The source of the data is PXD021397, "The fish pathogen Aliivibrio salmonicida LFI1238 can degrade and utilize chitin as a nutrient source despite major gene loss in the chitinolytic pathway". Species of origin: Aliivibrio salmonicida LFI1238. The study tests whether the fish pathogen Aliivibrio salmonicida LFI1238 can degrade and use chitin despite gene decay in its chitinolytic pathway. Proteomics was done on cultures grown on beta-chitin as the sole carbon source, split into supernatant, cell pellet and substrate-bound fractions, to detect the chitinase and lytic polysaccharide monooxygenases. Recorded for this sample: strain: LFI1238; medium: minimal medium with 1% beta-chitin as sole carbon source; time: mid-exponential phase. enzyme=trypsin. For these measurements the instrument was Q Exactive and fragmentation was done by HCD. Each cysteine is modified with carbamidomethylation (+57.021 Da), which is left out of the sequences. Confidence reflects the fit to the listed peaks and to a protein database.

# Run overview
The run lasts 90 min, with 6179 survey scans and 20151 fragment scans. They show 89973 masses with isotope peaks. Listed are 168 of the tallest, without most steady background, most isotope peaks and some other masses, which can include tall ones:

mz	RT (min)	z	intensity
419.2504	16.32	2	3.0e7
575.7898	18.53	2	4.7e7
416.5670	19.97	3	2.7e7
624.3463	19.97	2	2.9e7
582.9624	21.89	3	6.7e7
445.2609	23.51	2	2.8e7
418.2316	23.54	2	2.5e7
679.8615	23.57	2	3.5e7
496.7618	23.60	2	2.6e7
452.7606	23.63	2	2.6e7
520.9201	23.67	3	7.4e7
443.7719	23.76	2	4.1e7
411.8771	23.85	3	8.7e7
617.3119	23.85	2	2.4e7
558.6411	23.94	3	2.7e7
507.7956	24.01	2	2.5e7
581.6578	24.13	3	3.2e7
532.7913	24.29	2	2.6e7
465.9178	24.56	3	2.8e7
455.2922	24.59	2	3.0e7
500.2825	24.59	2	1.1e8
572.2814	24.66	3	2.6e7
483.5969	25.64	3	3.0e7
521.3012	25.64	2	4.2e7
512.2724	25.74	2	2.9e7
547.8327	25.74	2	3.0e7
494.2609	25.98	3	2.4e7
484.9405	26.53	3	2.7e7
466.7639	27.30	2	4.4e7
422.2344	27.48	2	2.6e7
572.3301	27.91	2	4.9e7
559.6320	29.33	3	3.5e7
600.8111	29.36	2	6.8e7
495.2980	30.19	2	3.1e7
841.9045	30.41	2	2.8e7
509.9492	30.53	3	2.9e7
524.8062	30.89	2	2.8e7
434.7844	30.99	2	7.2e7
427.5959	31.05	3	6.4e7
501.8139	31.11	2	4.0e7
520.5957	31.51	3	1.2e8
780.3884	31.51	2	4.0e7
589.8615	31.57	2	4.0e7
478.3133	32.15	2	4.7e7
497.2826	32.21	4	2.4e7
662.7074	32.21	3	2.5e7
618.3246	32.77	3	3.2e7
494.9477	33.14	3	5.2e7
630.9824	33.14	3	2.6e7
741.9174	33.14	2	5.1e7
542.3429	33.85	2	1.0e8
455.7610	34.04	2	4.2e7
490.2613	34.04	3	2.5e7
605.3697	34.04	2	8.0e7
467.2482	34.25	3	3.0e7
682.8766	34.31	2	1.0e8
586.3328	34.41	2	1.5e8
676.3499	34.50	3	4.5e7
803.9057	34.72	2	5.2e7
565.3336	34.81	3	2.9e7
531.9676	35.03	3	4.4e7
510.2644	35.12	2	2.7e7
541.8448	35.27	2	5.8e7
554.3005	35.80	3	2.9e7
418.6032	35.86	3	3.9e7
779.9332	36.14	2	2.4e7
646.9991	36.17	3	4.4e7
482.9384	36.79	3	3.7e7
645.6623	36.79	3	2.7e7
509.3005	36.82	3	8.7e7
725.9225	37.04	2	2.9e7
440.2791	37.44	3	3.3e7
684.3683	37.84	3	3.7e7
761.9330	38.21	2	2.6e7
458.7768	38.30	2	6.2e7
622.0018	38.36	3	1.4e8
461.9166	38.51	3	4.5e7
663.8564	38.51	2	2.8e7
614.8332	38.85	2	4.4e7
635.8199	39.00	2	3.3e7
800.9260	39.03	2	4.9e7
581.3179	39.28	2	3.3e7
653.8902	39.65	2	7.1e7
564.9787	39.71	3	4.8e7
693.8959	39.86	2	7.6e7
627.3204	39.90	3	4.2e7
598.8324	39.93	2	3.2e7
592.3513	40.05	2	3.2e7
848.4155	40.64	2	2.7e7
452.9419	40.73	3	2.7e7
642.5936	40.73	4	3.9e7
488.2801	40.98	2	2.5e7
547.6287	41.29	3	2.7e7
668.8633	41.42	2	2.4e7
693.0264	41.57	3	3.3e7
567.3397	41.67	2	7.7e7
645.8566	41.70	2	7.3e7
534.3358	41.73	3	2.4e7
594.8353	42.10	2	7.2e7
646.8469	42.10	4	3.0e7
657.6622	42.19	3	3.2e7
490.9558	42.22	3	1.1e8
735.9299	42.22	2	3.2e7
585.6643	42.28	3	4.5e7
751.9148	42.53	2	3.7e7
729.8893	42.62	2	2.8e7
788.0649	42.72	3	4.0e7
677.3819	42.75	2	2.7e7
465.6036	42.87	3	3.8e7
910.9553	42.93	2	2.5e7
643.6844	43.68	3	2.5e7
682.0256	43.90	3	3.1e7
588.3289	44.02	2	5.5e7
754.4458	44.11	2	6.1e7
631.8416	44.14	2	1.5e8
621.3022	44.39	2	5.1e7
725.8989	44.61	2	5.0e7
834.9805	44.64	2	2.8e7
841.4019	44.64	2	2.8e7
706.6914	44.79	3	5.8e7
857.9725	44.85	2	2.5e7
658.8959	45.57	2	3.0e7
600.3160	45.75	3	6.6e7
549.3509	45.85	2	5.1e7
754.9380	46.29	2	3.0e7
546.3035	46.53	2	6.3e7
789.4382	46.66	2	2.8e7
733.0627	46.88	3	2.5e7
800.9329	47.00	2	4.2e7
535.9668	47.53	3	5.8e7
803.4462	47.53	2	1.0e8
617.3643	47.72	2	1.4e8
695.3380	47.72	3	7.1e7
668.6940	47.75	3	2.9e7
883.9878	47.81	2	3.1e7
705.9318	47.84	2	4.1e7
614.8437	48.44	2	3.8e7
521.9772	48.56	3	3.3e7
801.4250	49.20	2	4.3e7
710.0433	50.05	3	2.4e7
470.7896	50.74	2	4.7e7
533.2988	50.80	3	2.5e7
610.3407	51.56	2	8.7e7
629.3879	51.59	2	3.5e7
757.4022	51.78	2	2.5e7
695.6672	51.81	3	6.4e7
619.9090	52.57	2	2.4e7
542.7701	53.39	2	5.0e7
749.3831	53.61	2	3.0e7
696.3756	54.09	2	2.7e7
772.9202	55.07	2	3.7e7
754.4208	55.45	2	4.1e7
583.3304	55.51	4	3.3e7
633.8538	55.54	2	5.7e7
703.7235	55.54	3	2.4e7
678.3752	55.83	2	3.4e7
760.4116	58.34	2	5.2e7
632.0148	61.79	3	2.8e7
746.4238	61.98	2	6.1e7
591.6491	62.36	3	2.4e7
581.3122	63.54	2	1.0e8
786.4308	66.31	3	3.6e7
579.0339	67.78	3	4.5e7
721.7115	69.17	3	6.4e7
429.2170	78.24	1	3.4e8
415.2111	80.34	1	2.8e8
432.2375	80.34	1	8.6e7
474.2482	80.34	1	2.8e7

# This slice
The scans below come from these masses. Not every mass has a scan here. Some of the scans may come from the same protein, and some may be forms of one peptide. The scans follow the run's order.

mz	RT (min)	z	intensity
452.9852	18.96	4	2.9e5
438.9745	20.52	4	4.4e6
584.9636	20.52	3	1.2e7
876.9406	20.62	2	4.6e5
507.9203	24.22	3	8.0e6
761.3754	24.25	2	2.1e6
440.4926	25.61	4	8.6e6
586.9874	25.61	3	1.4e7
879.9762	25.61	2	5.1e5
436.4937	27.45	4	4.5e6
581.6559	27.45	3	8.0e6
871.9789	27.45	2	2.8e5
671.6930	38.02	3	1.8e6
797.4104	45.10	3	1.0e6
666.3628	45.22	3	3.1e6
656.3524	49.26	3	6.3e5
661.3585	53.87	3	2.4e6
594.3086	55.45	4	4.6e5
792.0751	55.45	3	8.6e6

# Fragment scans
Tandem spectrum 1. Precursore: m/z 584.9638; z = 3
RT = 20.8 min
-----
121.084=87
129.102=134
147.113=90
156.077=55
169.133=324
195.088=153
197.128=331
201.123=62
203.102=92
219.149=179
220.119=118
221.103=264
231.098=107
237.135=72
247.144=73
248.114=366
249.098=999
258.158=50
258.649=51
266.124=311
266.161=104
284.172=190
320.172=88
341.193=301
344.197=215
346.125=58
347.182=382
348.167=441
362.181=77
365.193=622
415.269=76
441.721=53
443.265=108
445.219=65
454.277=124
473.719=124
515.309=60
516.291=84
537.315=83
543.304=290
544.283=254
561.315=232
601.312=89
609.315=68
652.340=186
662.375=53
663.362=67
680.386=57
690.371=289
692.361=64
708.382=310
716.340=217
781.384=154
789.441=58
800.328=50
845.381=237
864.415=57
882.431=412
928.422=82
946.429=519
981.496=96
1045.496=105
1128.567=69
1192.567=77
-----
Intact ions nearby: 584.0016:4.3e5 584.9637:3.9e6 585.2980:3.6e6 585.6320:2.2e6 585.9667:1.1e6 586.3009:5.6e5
Sequence: QHVPVFVTEDM[+15.9949]IGHK
Reliability: firm, 99%
Alternative assignments: nothing close
Matched peaks: 129.102 = y1-H2O; 147.113 = y1; 169.133 = internal-VP-CO; 195.088 = internal-GH; 197.128 = internal-VP; 201.123 = internal-VT; 203.102 = internal-TE-CO; 219.149 = internal-VF-CO; 231.098 = internal-TE; 237.135 = internal-HV; 247.144 = internal-VF; 248.114 = b2-H2O; 249.098 = b2-NH3; 266.124 = b2; 266.161 = y2-H2O; 284.172 = y2; 341.193 = y3; 344.197 = internal-PVF; 346.125 = internal-TED; 347.182 = b3-H2O; 348.167 = b3-NH3; 365.193 = b3; 441.721 = y8-CH4SO^2; 443.265 = internal-VPVF; 445.219 = b4-NH3; 454.277 = y4; 473.719 = y8^2; 537.315 = y5-CH4SO; 543.304 = b5-H2O; 544.283 = b5-NH3; 561.315 = b5; 601.312 = y5; 652.340 = y6-CH4SO; 680.386 = a6; 690.371 = b6-H2O; 708.382 = b6; 716.340 = y6; 781.384 = y7-CH4SO; 789.441 = b7-H2O; 845.381 = y7; 882.431 = y8-CH4SO; 928.422 = y8-H2O; 946.429 = y8; 981.496 = y9-CH4SO; 1045.496 = y9; 1128.567 = y10-CH4SO; 1192.567 = y10

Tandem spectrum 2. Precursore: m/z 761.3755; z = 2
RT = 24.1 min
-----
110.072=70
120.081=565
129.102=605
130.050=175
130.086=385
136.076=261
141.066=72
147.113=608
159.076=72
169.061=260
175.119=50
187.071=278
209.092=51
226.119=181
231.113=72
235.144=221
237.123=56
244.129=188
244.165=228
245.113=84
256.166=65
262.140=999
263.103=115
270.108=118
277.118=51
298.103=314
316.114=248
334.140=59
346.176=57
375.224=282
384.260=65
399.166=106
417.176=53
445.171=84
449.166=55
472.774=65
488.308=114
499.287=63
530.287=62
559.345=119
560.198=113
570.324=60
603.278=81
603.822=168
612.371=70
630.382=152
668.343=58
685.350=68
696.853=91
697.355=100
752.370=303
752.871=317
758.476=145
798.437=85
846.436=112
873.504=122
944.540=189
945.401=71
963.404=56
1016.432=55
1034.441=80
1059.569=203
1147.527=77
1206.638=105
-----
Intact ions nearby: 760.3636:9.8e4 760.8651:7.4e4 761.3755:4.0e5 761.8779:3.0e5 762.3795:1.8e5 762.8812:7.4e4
Sequence: EGEFDADKAALIDK
Reliability: firm, 99%
Alternative assignments: nothing close
Matched peaks: 120.081 = imm(F); 129.102 = y1-H2O; 130.086 = y1-NH3; 147.113 = y1; 159.076 = a2; 169.061 = b2-H2O; 187.071 = b2; 244.129 = y2-H2O; 245.113 = y2-NH3; 256.166 = internal-AAL; 262.140 = y2; 263.103 = internal-FD; 277.118 = internal-EF; 298.103 = b3-H2O; 316.114 = b3; 334.140 = internal-GEF; 375.224 = y3; 384.260 = internal-KAAL; 445.171 = b4-H2O; 449.166 = internal-GEFD; 472.774 = y9^2; 488.308 = y4; 530.287 = y10^2; 559.345 = y5; 560.198 = b5-H2O; 603.822 = y11^2; 612.371 = y6-H2O; 630.382 = y6; 668.343 = y12^2; 696.853 = y13^2; 697.355 = y13^2 isotope; 752.370 = precursor-H2O^2; 752.871 = precursor-H2O^2 isotope; 758.476 = y7; 873.504 = y8; 944.540 = y9; 945.401 = b9-H2O; 963.404 = b9; 1016.432 = b10-H2O; 1034.441 = b10; 1059.569 = y10; 1147.527 = b11; 1206.638 = y11

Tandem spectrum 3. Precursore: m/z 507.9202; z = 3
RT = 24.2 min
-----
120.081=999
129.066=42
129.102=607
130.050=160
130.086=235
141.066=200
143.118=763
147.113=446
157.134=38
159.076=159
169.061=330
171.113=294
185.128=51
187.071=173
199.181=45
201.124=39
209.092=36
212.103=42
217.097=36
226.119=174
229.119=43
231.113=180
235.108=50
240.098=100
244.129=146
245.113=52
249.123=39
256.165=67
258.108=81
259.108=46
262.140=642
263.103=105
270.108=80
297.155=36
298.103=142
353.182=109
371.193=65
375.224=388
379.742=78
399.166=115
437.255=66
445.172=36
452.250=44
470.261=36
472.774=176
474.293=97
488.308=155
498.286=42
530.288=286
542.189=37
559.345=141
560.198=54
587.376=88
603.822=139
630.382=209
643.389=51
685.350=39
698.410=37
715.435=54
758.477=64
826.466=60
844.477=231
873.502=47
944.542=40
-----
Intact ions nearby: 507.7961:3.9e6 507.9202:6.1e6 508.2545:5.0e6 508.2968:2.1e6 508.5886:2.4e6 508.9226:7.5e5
Same neutral mass as scan 2, at another charge and at about the same time. Recurring here: scan 2's y5, y6, y7, y8, y9, y9^2, y10^2 and y11^2.
Sequence: EGEFDADKAALIDK
Reliability: firm, 99%
Alternative assignments: nothing close
Matched peaks: 120.081 = imm(F); 129.102 = y1-H2O; 130.086 = y1-NH3; 147.113 = y1; 157.134 = internal-AL-CO; 159.076 = a2; 169.061 = b2-H2O; 185.128 = internal-AL; 187.071 = b2; 201.124 = internal-ID-CO; 229.119 = internal-ID; 235.108 = internal-FD-CO; 244.129 = y2-H2O; 245.113 = y2-NH3; 256.165 = internal-AAL; 262.140 = y2; 263.103 = internal-FD; 298.103 = b3-H2O; 375.224 = y3; 379.742 = y7^2; 437.255 = y8^2; 445.172 = b4-H2O; 472.774 = y9^2; 488.308 = y4; 530.288 = y10^2; 559.345 = y5; 560.198 = b5-H2O; 603.822 = y11^2; 630.382 = y6; 758.477 = y7; 873.502 = y8; 944.542 = y9
Probable co-eluting peptide: AVEQLVLDK, charge 2, m/z 507.79; its peaks: 171.113 = b2; 474.293 = y4; 587.376 = y5; 715.435 = y6; 844.477 = y7

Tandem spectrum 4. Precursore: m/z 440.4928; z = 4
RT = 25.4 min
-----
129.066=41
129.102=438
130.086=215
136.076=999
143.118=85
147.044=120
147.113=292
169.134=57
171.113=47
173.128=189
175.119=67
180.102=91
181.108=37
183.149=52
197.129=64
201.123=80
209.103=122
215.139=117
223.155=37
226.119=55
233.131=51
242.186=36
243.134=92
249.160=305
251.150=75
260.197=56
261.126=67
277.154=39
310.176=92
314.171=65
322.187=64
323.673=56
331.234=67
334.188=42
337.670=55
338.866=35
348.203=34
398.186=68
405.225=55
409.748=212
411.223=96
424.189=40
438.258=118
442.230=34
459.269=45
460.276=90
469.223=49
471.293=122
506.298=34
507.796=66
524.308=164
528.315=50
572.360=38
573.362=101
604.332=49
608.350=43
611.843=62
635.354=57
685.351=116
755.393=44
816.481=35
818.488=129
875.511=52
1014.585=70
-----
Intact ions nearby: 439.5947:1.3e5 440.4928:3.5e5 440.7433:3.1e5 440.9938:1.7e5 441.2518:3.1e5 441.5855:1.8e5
Sequence: YIM[+15.9949]LHAPTDKLEAIK
Reliability: firm, 99%
Alternative assignments: nothing close
Matched peaks: 129.102 = y1-H2O; 130.086 = y1-NH3; 136.076 = imm(Y); 147.113 = y1; 242.186 = y2-H2O; 249.160 = a2; 260.197 = y2; 277.154 = b2; 314.171 = internal-LEA; 322.187 = internal-LHA; 331.234 = y3; 337.670 = b5^2; 338.866 = y9^3; 398.186 = internal-M[+15.9949]LH; 424.189 = b3; 442.230 = internal-PTDK; 459.269 = y8^2; 460.276 = y4; 469.223 = internal-M[+15.9949]LHA; 507.796 = y9^2; 573.362 = y5; 611.843 = y11^2; 816.481 = y7; 1014.585 = y9

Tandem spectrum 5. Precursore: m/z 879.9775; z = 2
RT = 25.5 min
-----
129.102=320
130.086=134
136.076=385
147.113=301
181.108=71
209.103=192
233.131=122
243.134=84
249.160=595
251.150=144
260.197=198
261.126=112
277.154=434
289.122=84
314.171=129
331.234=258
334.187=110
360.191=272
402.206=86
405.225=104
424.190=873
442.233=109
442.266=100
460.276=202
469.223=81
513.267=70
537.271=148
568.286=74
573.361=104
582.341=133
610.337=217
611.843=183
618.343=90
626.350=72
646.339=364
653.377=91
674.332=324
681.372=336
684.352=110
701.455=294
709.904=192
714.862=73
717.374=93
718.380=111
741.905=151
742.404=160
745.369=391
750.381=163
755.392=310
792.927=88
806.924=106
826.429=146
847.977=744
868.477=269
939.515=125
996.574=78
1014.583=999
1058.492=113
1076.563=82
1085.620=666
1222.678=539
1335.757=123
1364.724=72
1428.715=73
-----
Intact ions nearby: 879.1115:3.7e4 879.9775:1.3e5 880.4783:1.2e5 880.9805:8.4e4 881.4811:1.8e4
Same neutral mass as scan 4, in a different charge state and at about the same time. Recurring here: scan 4's b3, y1, y2, y3, y4, y5, y9 and y11^2.
Sequence: YIM[+15.9949]LHAPTDKLEAIK
Reliability: firm, 99%
Alternative assignments: nothing close
Matched peaks: 129.102 = y1-H2O; 130.086 = y1-NH3; 136.076 = imm(Y); 147.113 = y1; 181.108 = internal-HA-CO; 209.103 = internal-HA; 233.131 = internal-IM[+15.9949]-CO; 243.134 = internal-LE; 249.160 = a2; 251.150 = internal-LH; 260.197 = y2; 261.126 = internal-IM[+15.9949]; 277.154 = b2; 314.171 = internal-LEA; 331.234 = y3; 360.191 = b3-CH4SO; 424.190 = b3; 442.266 = y4-H2O; 460.276 = y4; 469.223 = internal-M[+15.9949]LHA; 537.271 = b4; 573.361 = y5; 610.337 = b5-CH4SO; 611.843 = y11^2; 646.339 = a5; 674.332 = b5; 681.372 = b6-CH4SO; 684.352 = internal-PTDKLE; 701.455 = y6; 709.904 = y13-CH4SO^2; 714.862 = b12^2; 717.374 = a6; 741.905 = y13^2; 742.404 = y13^2 isotope; 745.369 = b6; 750.381 = b13^2; 806.924 = b14^2; 847.977 = precursor-CH4SO^2; 996.574 = y9-H2O; 1014.583 = y9; 1058.492 = b9; 1085.620 = y10; 1222.678 = y11; 1335.757 = y12; 1364.724 = b12-CH4SO; 1428.715 = b12

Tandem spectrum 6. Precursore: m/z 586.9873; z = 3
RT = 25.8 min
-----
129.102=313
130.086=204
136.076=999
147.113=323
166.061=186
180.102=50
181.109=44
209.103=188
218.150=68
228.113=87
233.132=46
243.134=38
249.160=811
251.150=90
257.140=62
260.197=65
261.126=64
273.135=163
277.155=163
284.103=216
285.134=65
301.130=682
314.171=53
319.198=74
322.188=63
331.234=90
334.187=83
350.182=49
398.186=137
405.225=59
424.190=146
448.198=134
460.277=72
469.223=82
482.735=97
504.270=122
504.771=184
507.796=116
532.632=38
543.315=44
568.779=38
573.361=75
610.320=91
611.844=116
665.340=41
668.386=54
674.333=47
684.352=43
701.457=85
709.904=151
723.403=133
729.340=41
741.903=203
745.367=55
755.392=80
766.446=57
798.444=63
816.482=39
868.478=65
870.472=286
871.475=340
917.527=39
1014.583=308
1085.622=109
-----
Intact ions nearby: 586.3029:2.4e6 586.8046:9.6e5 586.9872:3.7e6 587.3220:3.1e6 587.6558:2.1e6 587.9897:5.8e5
The same neutral mass as scan 5, in a different charge state and at about the same time. Recurring here: scan 5's y3, y4, y5, y6, y9, y10, y11^2 and y13^2.
Sequence: YIM[+15.9949]LHAPTDKLEAIK
Reliability: firm, 99%
Alternative assignments: nothing close
Matched peaks: 129.102 = y1-H2O; 130.086 = y1-NH3; 136.076 = imm(Y); 147.113 = y1; 181.109 = internal-HA-CO; 209.103 = internal-HA; 233.132 = internal-IM[+15.9949]-CO; 243.134 = internal-LE; 249.160 = a2; 251.150 = internal-LH; 260.197 = y2; 261.126 = internal-IM[+15.9949]; 277.155 = b2; 314.171 = internal-LEA; 322.188 = internal-LHA; 331.234 = y3; 398.186 = internal-M[+15.9949]LH; 424.190 = b3; 460.277 = y4; 469.223 = internal-M[+15.9949]LHA; 507.796 = y9^2; 532.632 = y14^3; 543.315 = y10^2; 573.361 = y5; 611.844 = y11^2; 668.386 = y12^2; 674.333 = b5; 684.352 = internal-PTDKLE; 701.457 = y6; 709.904 = y13-CH4SO^2; 741.903 = y13^2; 745.367 = b6; 766.446 = y14-CH4SO^2; 798.444 = y14^2; 816.482 = y7; 917.527 = y8; 1014.583 = y9; 1085.622 = y10

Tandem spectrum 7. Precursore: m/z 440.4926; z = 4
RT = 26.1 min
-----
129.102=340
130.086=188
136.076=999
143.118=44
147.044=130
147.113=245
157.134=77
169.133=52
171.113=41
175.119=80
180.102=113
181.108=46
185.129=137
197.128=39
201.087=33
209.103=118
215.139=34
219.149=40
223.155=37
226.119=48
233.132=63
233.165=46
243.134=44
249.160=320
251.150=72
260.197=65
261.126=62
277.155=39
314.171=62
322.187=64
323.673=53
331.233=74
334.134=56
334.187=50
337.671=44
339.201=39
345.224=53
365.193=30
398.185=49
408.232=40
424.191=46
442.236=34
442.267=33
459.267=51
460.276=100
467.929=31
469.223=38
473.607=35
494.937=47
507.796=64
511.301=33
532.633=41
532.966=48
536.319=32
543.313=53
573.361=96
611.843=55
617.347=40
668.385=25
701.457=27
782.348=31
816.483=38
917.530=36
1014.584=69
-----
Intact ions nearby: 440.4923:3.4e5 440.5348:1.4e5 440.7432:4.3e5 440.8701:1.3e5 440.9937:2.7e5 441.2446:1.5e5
Same precursor as scan 4. Recurring here: that scan's y3, y4, y5, y7, y8^2, y9, y9^2 and y11^2.
Sequence: YIM[+15.9949]LHAPTDKLEAIK
Reliability: firm, 99%
Alternative assignments: nothing close
Matched peaks: 129.102 = y1-H2O; 130.086 = y1-NH3; 136.076 = imm(Y); 147.113 = y1; 157.134 = internal-AI-CO; 181.108 = internal-HA-CO; 185.129 = internal-AI; 201.087 = internal-EA; 209.103 = internal-HA; 215.139 = internal-LE-CO; 223.155 = internal-LH-CO; 233.132 = internal-IM[+15.9949]-CO; 243.134 = internal-LE; 249.160 = a2; 251.150 = internal-LH; 260.197 = y2; 261.126 = internal-IM[+15.9949]; 277.155 = b2; 314.171 = internal-LEA; 322.187 = internal-LHA; 331.233 = y3; 337.671 = b5^2; 398.185 = internal-M[+15.9949]LH; 408.232 = y11^3; 424.191 = b3; 442.267 = y4-H2O; 459.267 = y8^2; 460.276 = y4; 469.223 = internal-M[+15.9949]LHA; 494.937 = y13^3; 507.796 = y9^2; 532.633 = y14^3; 532.966 = y14^3 isotope; 543.313 = y10^2; 573.361 = y5; 611.843 = y11^2; 668.385 = y12^2; 701.457 = y6; 816.483 = y7; 917.530 = y8; 1014.584 = y9

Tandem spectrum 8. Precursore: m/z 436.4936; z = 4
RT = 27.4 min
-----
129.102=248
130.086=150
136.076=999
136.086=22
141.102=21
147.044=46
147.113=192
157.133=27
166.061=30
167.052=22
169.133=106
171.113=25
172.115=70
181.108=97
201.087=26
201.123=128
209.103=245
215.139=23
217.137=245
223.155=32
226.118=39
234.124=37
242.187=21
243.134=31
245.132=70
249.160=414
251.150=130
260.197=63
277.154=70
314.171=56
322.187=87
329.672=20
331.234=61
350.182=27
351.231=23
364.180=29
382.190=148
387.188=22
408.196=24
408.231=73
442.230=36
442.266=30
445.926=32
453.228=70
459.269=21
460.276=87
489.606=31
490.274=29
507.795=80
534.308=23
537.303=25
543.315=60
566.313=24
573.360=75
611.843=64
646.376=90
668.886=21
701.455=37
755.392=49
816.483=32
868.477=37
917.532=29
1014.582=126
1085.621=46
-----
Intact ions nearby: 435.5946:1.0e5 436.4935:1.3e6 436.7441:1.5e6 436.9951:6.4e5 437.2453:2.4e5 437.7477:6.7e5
Compared with scan 6, the neutral mass is about 15.99 Da lighter. Shared peaks include scan 6's y6, y7, y8, y9, y9^2, y10, y10^2 and y11^2. Shifted by that mass: that scan's b3 to 408.196.
Sequence: YIMLHAPTDKLEAIK
Reliability: firm, 99%
Alternative assignments: nothing close
Matched peaks: 129.102 = y1-H2O; 130.086 = y1-NH3; 136.076 = imm(Y); 147.113 = y1; 181.108 = internal-HA-CO; 201.087 = internal-EA; 209.103 = internal-HA; 215.139 = internal-LE-CO; 217.137 = internal-IM-CO; 223.155 = internal-LH-CO; 242.187 = y2-H2O; 243.134 = internal-LE; 245.132 = internal-IM; 249.160 = a2; 251.150 = internal-LH; 260.197 = y2; 277.154 = b2; 314.171 = internal-LEA; 322.187 = internal-LHA; 329.672 = b5^2; 331.234 = y3; 351.231 = y6^2; 382.190 = internal-MLH; 408.196 = b3; 408.231 = y11^3; 442.230 = internal-PTDK; 442.266 = y4-H2O; 445.926 = y12^3; 453.228 = internal-MLHA; 459.269 = y8^2; 460.276 = y4; 489.606 = y13^3; 507.795 = y9^2; 534.308 = y10-H2O^2; 543.315 = y10^2; 573.360 = y5; 611.843 = y11^2; 701.455 = y6; 816.483 = y7; 917.532 = y8; 1014.582 = y9; 1085.621 = y10

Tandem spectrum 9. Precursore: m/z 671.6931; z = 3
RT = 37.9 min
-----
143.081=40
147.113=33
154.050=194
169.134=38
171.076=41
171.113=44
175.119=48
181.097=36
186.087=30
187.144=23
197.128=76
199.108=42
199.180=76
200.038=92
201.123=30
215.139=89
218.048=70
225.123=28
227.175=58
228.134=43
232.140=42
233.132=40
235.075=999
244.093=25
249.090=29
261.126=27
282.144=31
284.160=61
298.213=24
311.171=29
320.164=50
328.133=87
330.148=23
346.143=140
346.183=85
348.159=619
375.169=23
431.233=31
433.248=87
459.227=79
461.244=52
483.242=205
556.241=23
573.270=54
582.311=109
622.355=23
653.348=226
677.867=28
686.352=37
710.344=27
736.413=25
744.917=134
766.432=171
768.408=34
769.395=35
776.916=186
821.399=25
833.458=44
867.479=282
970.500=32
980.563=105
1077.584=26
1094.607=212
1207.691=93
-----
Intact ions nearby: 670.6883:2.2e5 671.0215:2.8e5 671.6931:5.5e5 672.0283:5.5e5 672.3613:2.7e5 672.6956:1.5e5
Sequence: SM[+15.9949]IIPTM[+15.9949]INLTIAVHNGR
Reliability: firm, 99%
Alternative assignments: nothing close
Matched peaks: 171.076 = b2-CH4SO; 171.113 = internal-AV; 175.119 = y1; 181.097 = internal-PT-H2O; 187.144 = internal-LT-CO; 197.128 = internal-LT-H2O; 199.108 = internal-PT; 199.180 = internal-II-CO; 215.139 = internal-LT; 227.175 = internal-II; 228.134 = internal-IN; 232.140 = y2; 233.132 = internal-M[+15.9949]I-CO; 235.075 = b2; 249.090 = internal-TM[+15.9949]; 261.126 = internal-M[+15.9949]I; 284.160 = b3-CH4SO; 320.164 = a3; 328.133 = internal-PTM[+15.9949]-H2O; 330.148 = b3-H2O; 346.143 = internal-PTM[+15.9949]; 346.183 = y3; 348.159 = b3; 375.169 = internal-M[+15.9949]IN; 433.248 = a4; 459.227 = internal-IPTM[+15.9949]; 461.244 = b4; 483.242 = y4; 573.270 = internal-PTM[+15.9949]IN; 582.311 = y5; 653.348 = y6; 677.867 = y12^2; 686.352 = internal-PTM[+15.9949]INL; 744.917 = y14-CH4SO^2; 766.432 = y7; 768.408 = y14-NH3^2; 776.916 = y14^2; 833.458 = y15^2; 867.479 = y8; 980.563 = y9; 1077.584 = y10-NH3; 1094.607 = y10; 1207.691 = y11

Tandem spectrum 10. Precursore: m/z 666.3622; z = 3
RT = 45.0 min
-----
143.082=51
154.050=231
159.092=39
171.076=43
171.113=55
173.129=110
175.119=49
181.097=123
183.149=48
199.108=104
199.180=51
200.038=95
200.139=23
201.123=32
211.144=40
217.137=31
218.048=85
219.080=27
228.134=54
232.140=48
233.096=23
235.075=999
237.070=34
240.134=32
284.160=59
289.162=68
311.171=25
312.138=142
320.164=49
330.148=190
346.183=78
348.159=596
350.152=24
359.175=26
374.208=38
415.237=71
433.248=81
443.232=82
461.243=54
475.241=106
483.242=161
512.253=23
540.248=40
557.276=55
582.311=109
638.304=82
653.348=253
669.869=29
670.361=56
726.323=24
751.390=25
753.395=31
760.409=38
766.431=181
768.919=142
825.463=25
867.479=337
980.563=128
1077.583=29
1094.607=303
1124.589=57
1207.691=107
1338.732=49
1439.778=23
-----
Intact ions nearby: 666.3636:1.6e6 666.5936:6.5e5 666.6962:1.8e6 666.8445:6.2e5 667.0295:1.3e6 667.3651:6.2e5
Against scan 9, the neutral mass is about 15.99 Da lighter. Recurring here: that scan's y4, y5, y6, y7, y8, y9, y10 and y11. Moved by the same mass, divided by the ion's charge: that scan's y12^2 to 669.869, y14^2 to 768.919, y15^2 to 825.463.
Sequence: SM[+15.9949]IIPTMINLTIAVHNGR
Reliability: firm, 99%
Alternative assignments: nothing close
Matched peaks: 171.076 = b2-CH4SO; 171.113 = internal-AV; 175.119 = y1; 181.097 = internal-PT-H2O; 183.149 = internal-IP-CO; 199.108 = internal-PT; 200.139 = internal-IN-CO; 211.144 = internal-IP; 228.134 = internal-IN; 232.140 = y2; 233.096 = internal-TM; 235.075 = b2; 284.160 = b3-CH4SO; 320.164 = a3; 330.148 = b3-H2O; 346.183 = y3; 348.159 = b3; 359.175 = internal-MIN; 374.208 = internal-M[+15.9949]II; 433.248 = a4; 443.232 = b4-H2O; 461.243 = b4; 483.242 = y4; 557.276 = internal-PTMIN; 582.311 = y5; 653.348 = y6; 669.869 = y12^2; 670.361 = internal-PTMINL; 760.409 = y14-NH3^2; 766.431 = y7; 768.919 = y14^2; 825.463 = y15^2; 867.479 = y8; 980.563 = y9; 1077.583 = y10-NH3; 1094.607 = y10; 1207.691 = y11; 1338.732 = y12; 1439.778 = y13

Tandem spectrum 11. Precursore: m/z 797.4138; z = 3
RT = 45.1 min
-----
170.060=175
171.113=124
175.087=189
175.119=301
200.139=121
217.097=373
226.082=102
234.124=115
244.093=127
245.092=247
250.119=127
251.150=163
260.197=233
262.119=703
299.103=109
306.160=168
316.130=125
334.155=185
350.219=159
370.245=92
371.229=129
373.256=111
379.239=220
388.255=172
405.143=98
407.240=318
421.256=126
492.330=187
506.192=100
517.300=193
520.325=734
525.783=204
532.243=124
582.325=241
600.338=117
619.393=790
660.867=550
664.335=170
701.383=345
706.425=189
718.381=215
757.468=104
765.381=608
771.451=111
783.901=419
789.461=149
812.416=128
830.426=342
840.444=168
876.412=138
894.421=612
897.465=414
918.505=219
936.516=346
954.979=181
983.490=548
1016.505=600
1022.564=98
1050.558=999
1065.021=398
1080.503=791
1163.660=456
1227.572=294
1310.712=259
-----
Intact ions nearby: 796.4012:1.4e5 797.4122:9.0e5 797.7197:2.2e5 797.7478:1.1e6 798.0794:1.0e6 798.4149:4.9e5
Sequence: VAVHLVSTENLFWETM[+15.9949]EQLK
Reliability: good, 90%
Alternative assignments: nothing close
Matched peaks: 171.113 = b2; 226.082 = internal-EN-H2O; 244.093 = internal-EN; 251.150 = internal-HL; 260.197 = y2; 306.160 = internal-FW-CO; 316.130 = internal-WE; 334.155 = internal-FW; 350.219 = internal-VHL; 370.245 = y3-H2O; 371.229 = y3-NH3; 388.255 = y3; 405.143 = internal-M[+15.9949]EQ; 407.240 = b4; 421.256 = internal-AVHL; 492.330 = a5; 506.192 = internal-TM[+15.9949]EQ; 517.300 = y4; 520.325 = b5; 525.783 = b10^2; 532.243 = y8-NH3^2; 582.325 = b11^2; 600.338 = y5-CH4SO; 619.393 = b6; 664.335 = y5; 701.383 = y6-CH4SO; 706.425 = b7; 765.381 = y6; 789.461 = b8-H2O; 830.426 = y7-CH4SO; 876.412 = y7-H2O; 894.421 = y7; 918.505 = b9-H2O; 936.516 = b9; 983.490 = y16-H2O^2; 1016.505 = y8-CH4SO; 1022.564 = a10; 1050.558 = b10; 1080.503 = y8; 1227.572 = y9; 1310.712 = b12

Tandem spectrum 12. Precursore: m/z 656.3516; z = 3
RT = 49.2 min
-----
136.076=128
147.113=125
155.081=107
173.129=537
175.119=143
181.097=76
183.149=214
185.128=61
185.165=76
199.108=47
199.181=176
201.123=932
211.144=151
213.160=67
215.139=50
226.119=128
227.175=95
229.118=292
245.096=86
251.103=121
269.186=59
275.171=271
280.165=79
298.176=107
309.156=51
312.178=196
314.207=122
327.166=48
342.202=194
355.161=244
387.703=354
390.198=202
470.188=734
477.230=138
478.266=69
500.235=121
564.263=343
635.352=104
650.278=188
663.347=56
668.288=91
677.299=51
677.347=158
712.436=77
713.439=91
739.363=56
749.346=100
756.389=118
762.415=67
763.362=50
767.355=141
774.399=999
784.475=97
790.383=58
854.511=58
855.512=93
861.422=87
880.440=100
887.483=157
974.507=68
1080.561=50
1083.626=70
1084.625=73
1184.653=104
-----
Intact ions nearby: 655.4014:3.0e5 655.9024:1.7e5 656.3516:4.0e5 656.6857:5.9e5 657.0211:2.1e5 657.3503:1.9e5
Sequence: SLLPGAEDPTVLPLSSDGAK
Reliability: firm, 99%
Alternative assignments: nothing close
Matched peaks: 147.113 = y1; 155.081 = internal-PG; 173.129 = a2; 181.097 = internal-PT-H2O; 183.149 = internal-LP-CO; 185.165 = internal-VL-CO; 199.108 = internal-PT; 199.181 = internal-LL-CO; 201.123 = b2; 211.144 = internal-LP; 213.160 = internal-VL; 226.119 = internal-PGA; 227.175 = internal-LL; 275.171 = y3; 280.165 = internal-PTV-H2O; 298.176 = internal-PTV; 314.207 = b3; 355.161 = internal-PGAE; 387.703 = y8^2; 390.198 = y4; 470.188 = internal-PGAED; 477.230 = y5; 500.235 = internal-PLSSD; 564.263 = y6; 677.347 = y7; 756.389 = y8-H2O; 774.399 = y8; 880.440 = b9; 887.483 = y9; 1080.561 = b11; 1184.653 = y12
Probable co-eluting peptide: VEILPMM[+15.9949]YLALSYDHR, charge 3, m/z 656.33; its peaks: 175.119 = y1; 229.118 = b2; 312.178 = y2; 342.202 = b3; 677.299 = y5; 790.383 = y6; 861.422 = y7; 974.507 = y8

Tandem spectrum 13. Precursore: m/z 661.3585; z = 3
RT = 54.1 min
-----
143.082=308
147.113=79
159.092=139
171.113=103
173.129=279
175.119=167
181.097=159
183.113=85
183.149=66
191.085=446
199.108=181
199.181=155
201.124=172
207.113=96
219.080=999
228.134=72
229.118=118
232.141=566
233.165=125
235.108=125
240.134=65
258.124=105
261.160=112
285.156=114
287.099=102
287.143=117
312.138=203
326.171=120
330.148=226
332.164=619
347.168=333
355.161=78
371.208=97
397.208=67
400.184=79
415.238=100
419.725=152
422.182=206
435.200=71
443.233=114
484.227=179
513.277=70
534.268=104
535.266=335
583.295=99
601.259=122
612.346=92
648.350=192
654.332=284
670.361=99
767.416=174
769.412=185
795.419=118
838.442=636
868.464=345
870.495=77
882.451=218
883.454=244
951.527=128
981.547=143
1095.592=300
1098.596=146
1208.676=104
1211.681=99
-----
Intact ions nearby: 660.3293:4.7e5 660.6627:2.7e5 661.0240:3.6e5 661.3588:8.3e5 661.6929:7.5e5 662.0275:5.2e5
Sequence: SMIIPTMINLTIAVHN[+0.9840]GR
Reliability: firm, 99%
Alternative assignments: nothing close
Matched peaks: 171.113 = internal-AV; 175.119 = y1; 181.097 = internal-PT-H2O; 191.085 = a2; 199.108 = internal-PT; 219.080 = b2; 228.134 = internal-IN; 232.141 = y2; 312.138 = internal-PTM-H2O; 330.148 = internal-PTM; 332.164 = b3; 347.168 = y3; 443.233 = internal-IPTM; 484.227 = y4; 583.295 = y5; 654.332 = y6; 670.361 = y12^2; 767.416 = y7; 769.412 = y14^2; 868.464 = y8; 981.547 = y9; 1095.592 = y10; 1208.676 = y11

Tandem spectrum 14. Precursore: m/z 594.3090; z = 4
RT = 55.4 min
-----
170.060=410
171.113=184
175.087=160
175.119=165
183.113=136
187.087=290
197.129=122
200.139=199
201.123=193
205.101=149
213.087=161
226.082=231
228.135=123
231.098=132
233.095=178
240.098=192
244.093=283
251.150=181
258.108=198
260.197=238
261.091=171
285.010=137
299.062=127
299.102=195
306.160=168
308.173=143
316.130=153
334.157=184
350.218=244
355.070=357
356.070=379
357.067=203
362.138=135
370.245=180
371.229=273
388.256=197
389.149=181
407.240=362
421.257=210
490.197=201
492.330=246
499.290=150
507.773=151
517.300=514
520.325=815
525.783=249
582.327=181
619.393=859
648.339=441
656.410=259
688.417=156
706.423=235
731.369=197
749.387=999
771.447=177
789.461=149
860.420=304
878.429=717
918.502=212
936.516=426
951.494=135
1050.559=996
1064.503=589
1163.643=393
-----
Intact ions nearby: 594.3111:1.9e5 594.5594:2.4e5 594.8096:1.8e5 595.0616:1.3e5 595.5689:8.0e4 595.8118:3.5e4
Compared with scan 11, this peptide measures about 16.01 Da lighter. Recurring here: that scan's b7, b9, b10, b10^2, b11^2, y2, y3 and y4. Shifted by that mass: scan 11's y7 to 878.429, y8 to 1064.503.
Sequence: VAVHLVSTENLFWETMEQLK
Reliability: firm, 99%
Alternative assignments: nothing close
Matched peaks: 171.113 = b2; 200.139 = internal-NL-CO; 205.101 = internal-TM-CO; 213.087 = internal-TE-H2O; 226.082 = internal-EN-H2O; 228.135 = internal-NL; 231.098 = internal-TE; 233.095 = internal-TM; 240.098 = internal-EQ-H2O; 244.093 = internal-EN; 251.150 = internal-HL; 258.108 = internal-EQ; 260.197 = y2; 261.091 = internal-ME; 306.160 = internal-FW-CO; 308.173 = internal-AVH; 316.130 = internal-WE; 334.157 = internal-FW; 350.218 = internal-VHL; 362.138 = internal-ETM; 370.245 = y3-H2O; 371.229 = y3-NH3; 388.256 = y3; 389.149 = internal-MEQ; 407.240 = b4; 421.257 = internal-AVHL; 490.197 = internal-TMEQ; 492.330 = a5; 499.290 = y4-H2O; 517.300 = y4; 520.325 = b5; 525.783 = b10^2; 582.327 = b11^2; 619.393 = b6; 648.339 = y5; 688.417 = b7-H2O; 706.423 = b7; 731.369 = y6-H2O; 749.387 = y6; 789.461 = b8-H2O; 860.420 = y7-H2O; 878.429 = y7; 918.502 = b9-H2O; 936.516 = b9; 1050.559 = b10; 1064.503 = y8; 1163.643 = b11

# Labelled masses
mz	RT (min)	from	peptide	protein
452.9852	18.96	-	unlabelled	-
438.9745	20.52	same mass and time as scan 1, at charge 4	QHVPVFVTEDM[+15.9949]IGHK	rpsS
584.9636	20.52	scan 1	QHVPVFVTEDM[+15.9949]IGHK	rpsS
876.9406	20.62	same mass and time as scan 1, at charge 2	QHVPVFVTEDM[+15.9949]IGHK	rpsS
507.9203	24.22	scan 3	EGEFDADKAALIDK	hisG
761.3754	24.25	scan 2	EGEFDADKAALIDK	hisG
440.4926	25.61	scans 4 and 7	YIM[+15.9949]LHAPTDKLEAIK	hisG
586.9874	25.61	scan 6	YIM[+15.9949]LHAPTDKLEAIK	hisG
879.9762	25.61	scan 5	YIM[+15.9949]LHAPTDKLEAIK	hisG
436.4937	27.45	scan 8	YIMLHAPTDKLEAIK	hisG
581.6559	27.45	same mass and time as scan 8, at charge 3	YIMLHAPTDKLEAIK	hisG
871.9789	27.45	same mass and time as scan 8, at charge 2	YIMLHAPTDKLEAIK	hisG
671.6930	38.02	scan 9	SM[+15.9949]IIPTM[+15.9949]INLTIAVHNGR	rpsS
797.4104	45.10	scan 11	VAVHLVSTENLFWETM[+15.9949]EQLK	hisG
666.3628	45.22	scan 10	SM[+15.9949]IIPTMINLTIAVHNGR	rpsS
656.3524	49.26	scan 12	SLLPGAEDPTVLPLSSDGAK	hisG
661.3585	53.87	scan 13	SMIIPTMINLTIAVHN[+0.9840]GR	rpsS
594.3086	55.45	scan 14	VAVHLVSTENLFWETMEQLK	hisG
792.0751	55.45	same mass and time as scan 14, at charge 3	VAVHLVSTENLFWETMEQLK	hisG

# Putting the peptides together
- Scans 1, 9, 10 and 13: 2 peptides of Small ribosomal subunit protein uS19 (rpsS, B6EPS9). These scans cover residues 38-70 of its 92 residues.
- Scans 2, 3, 4, 5, 6, 7, 8, 11, 12 and 14: 4 peptides of ATP phosphoribosyltransferase (hisG, B6EJ87). These scans cover residues 198-211 and 227-281 of its 298 residues.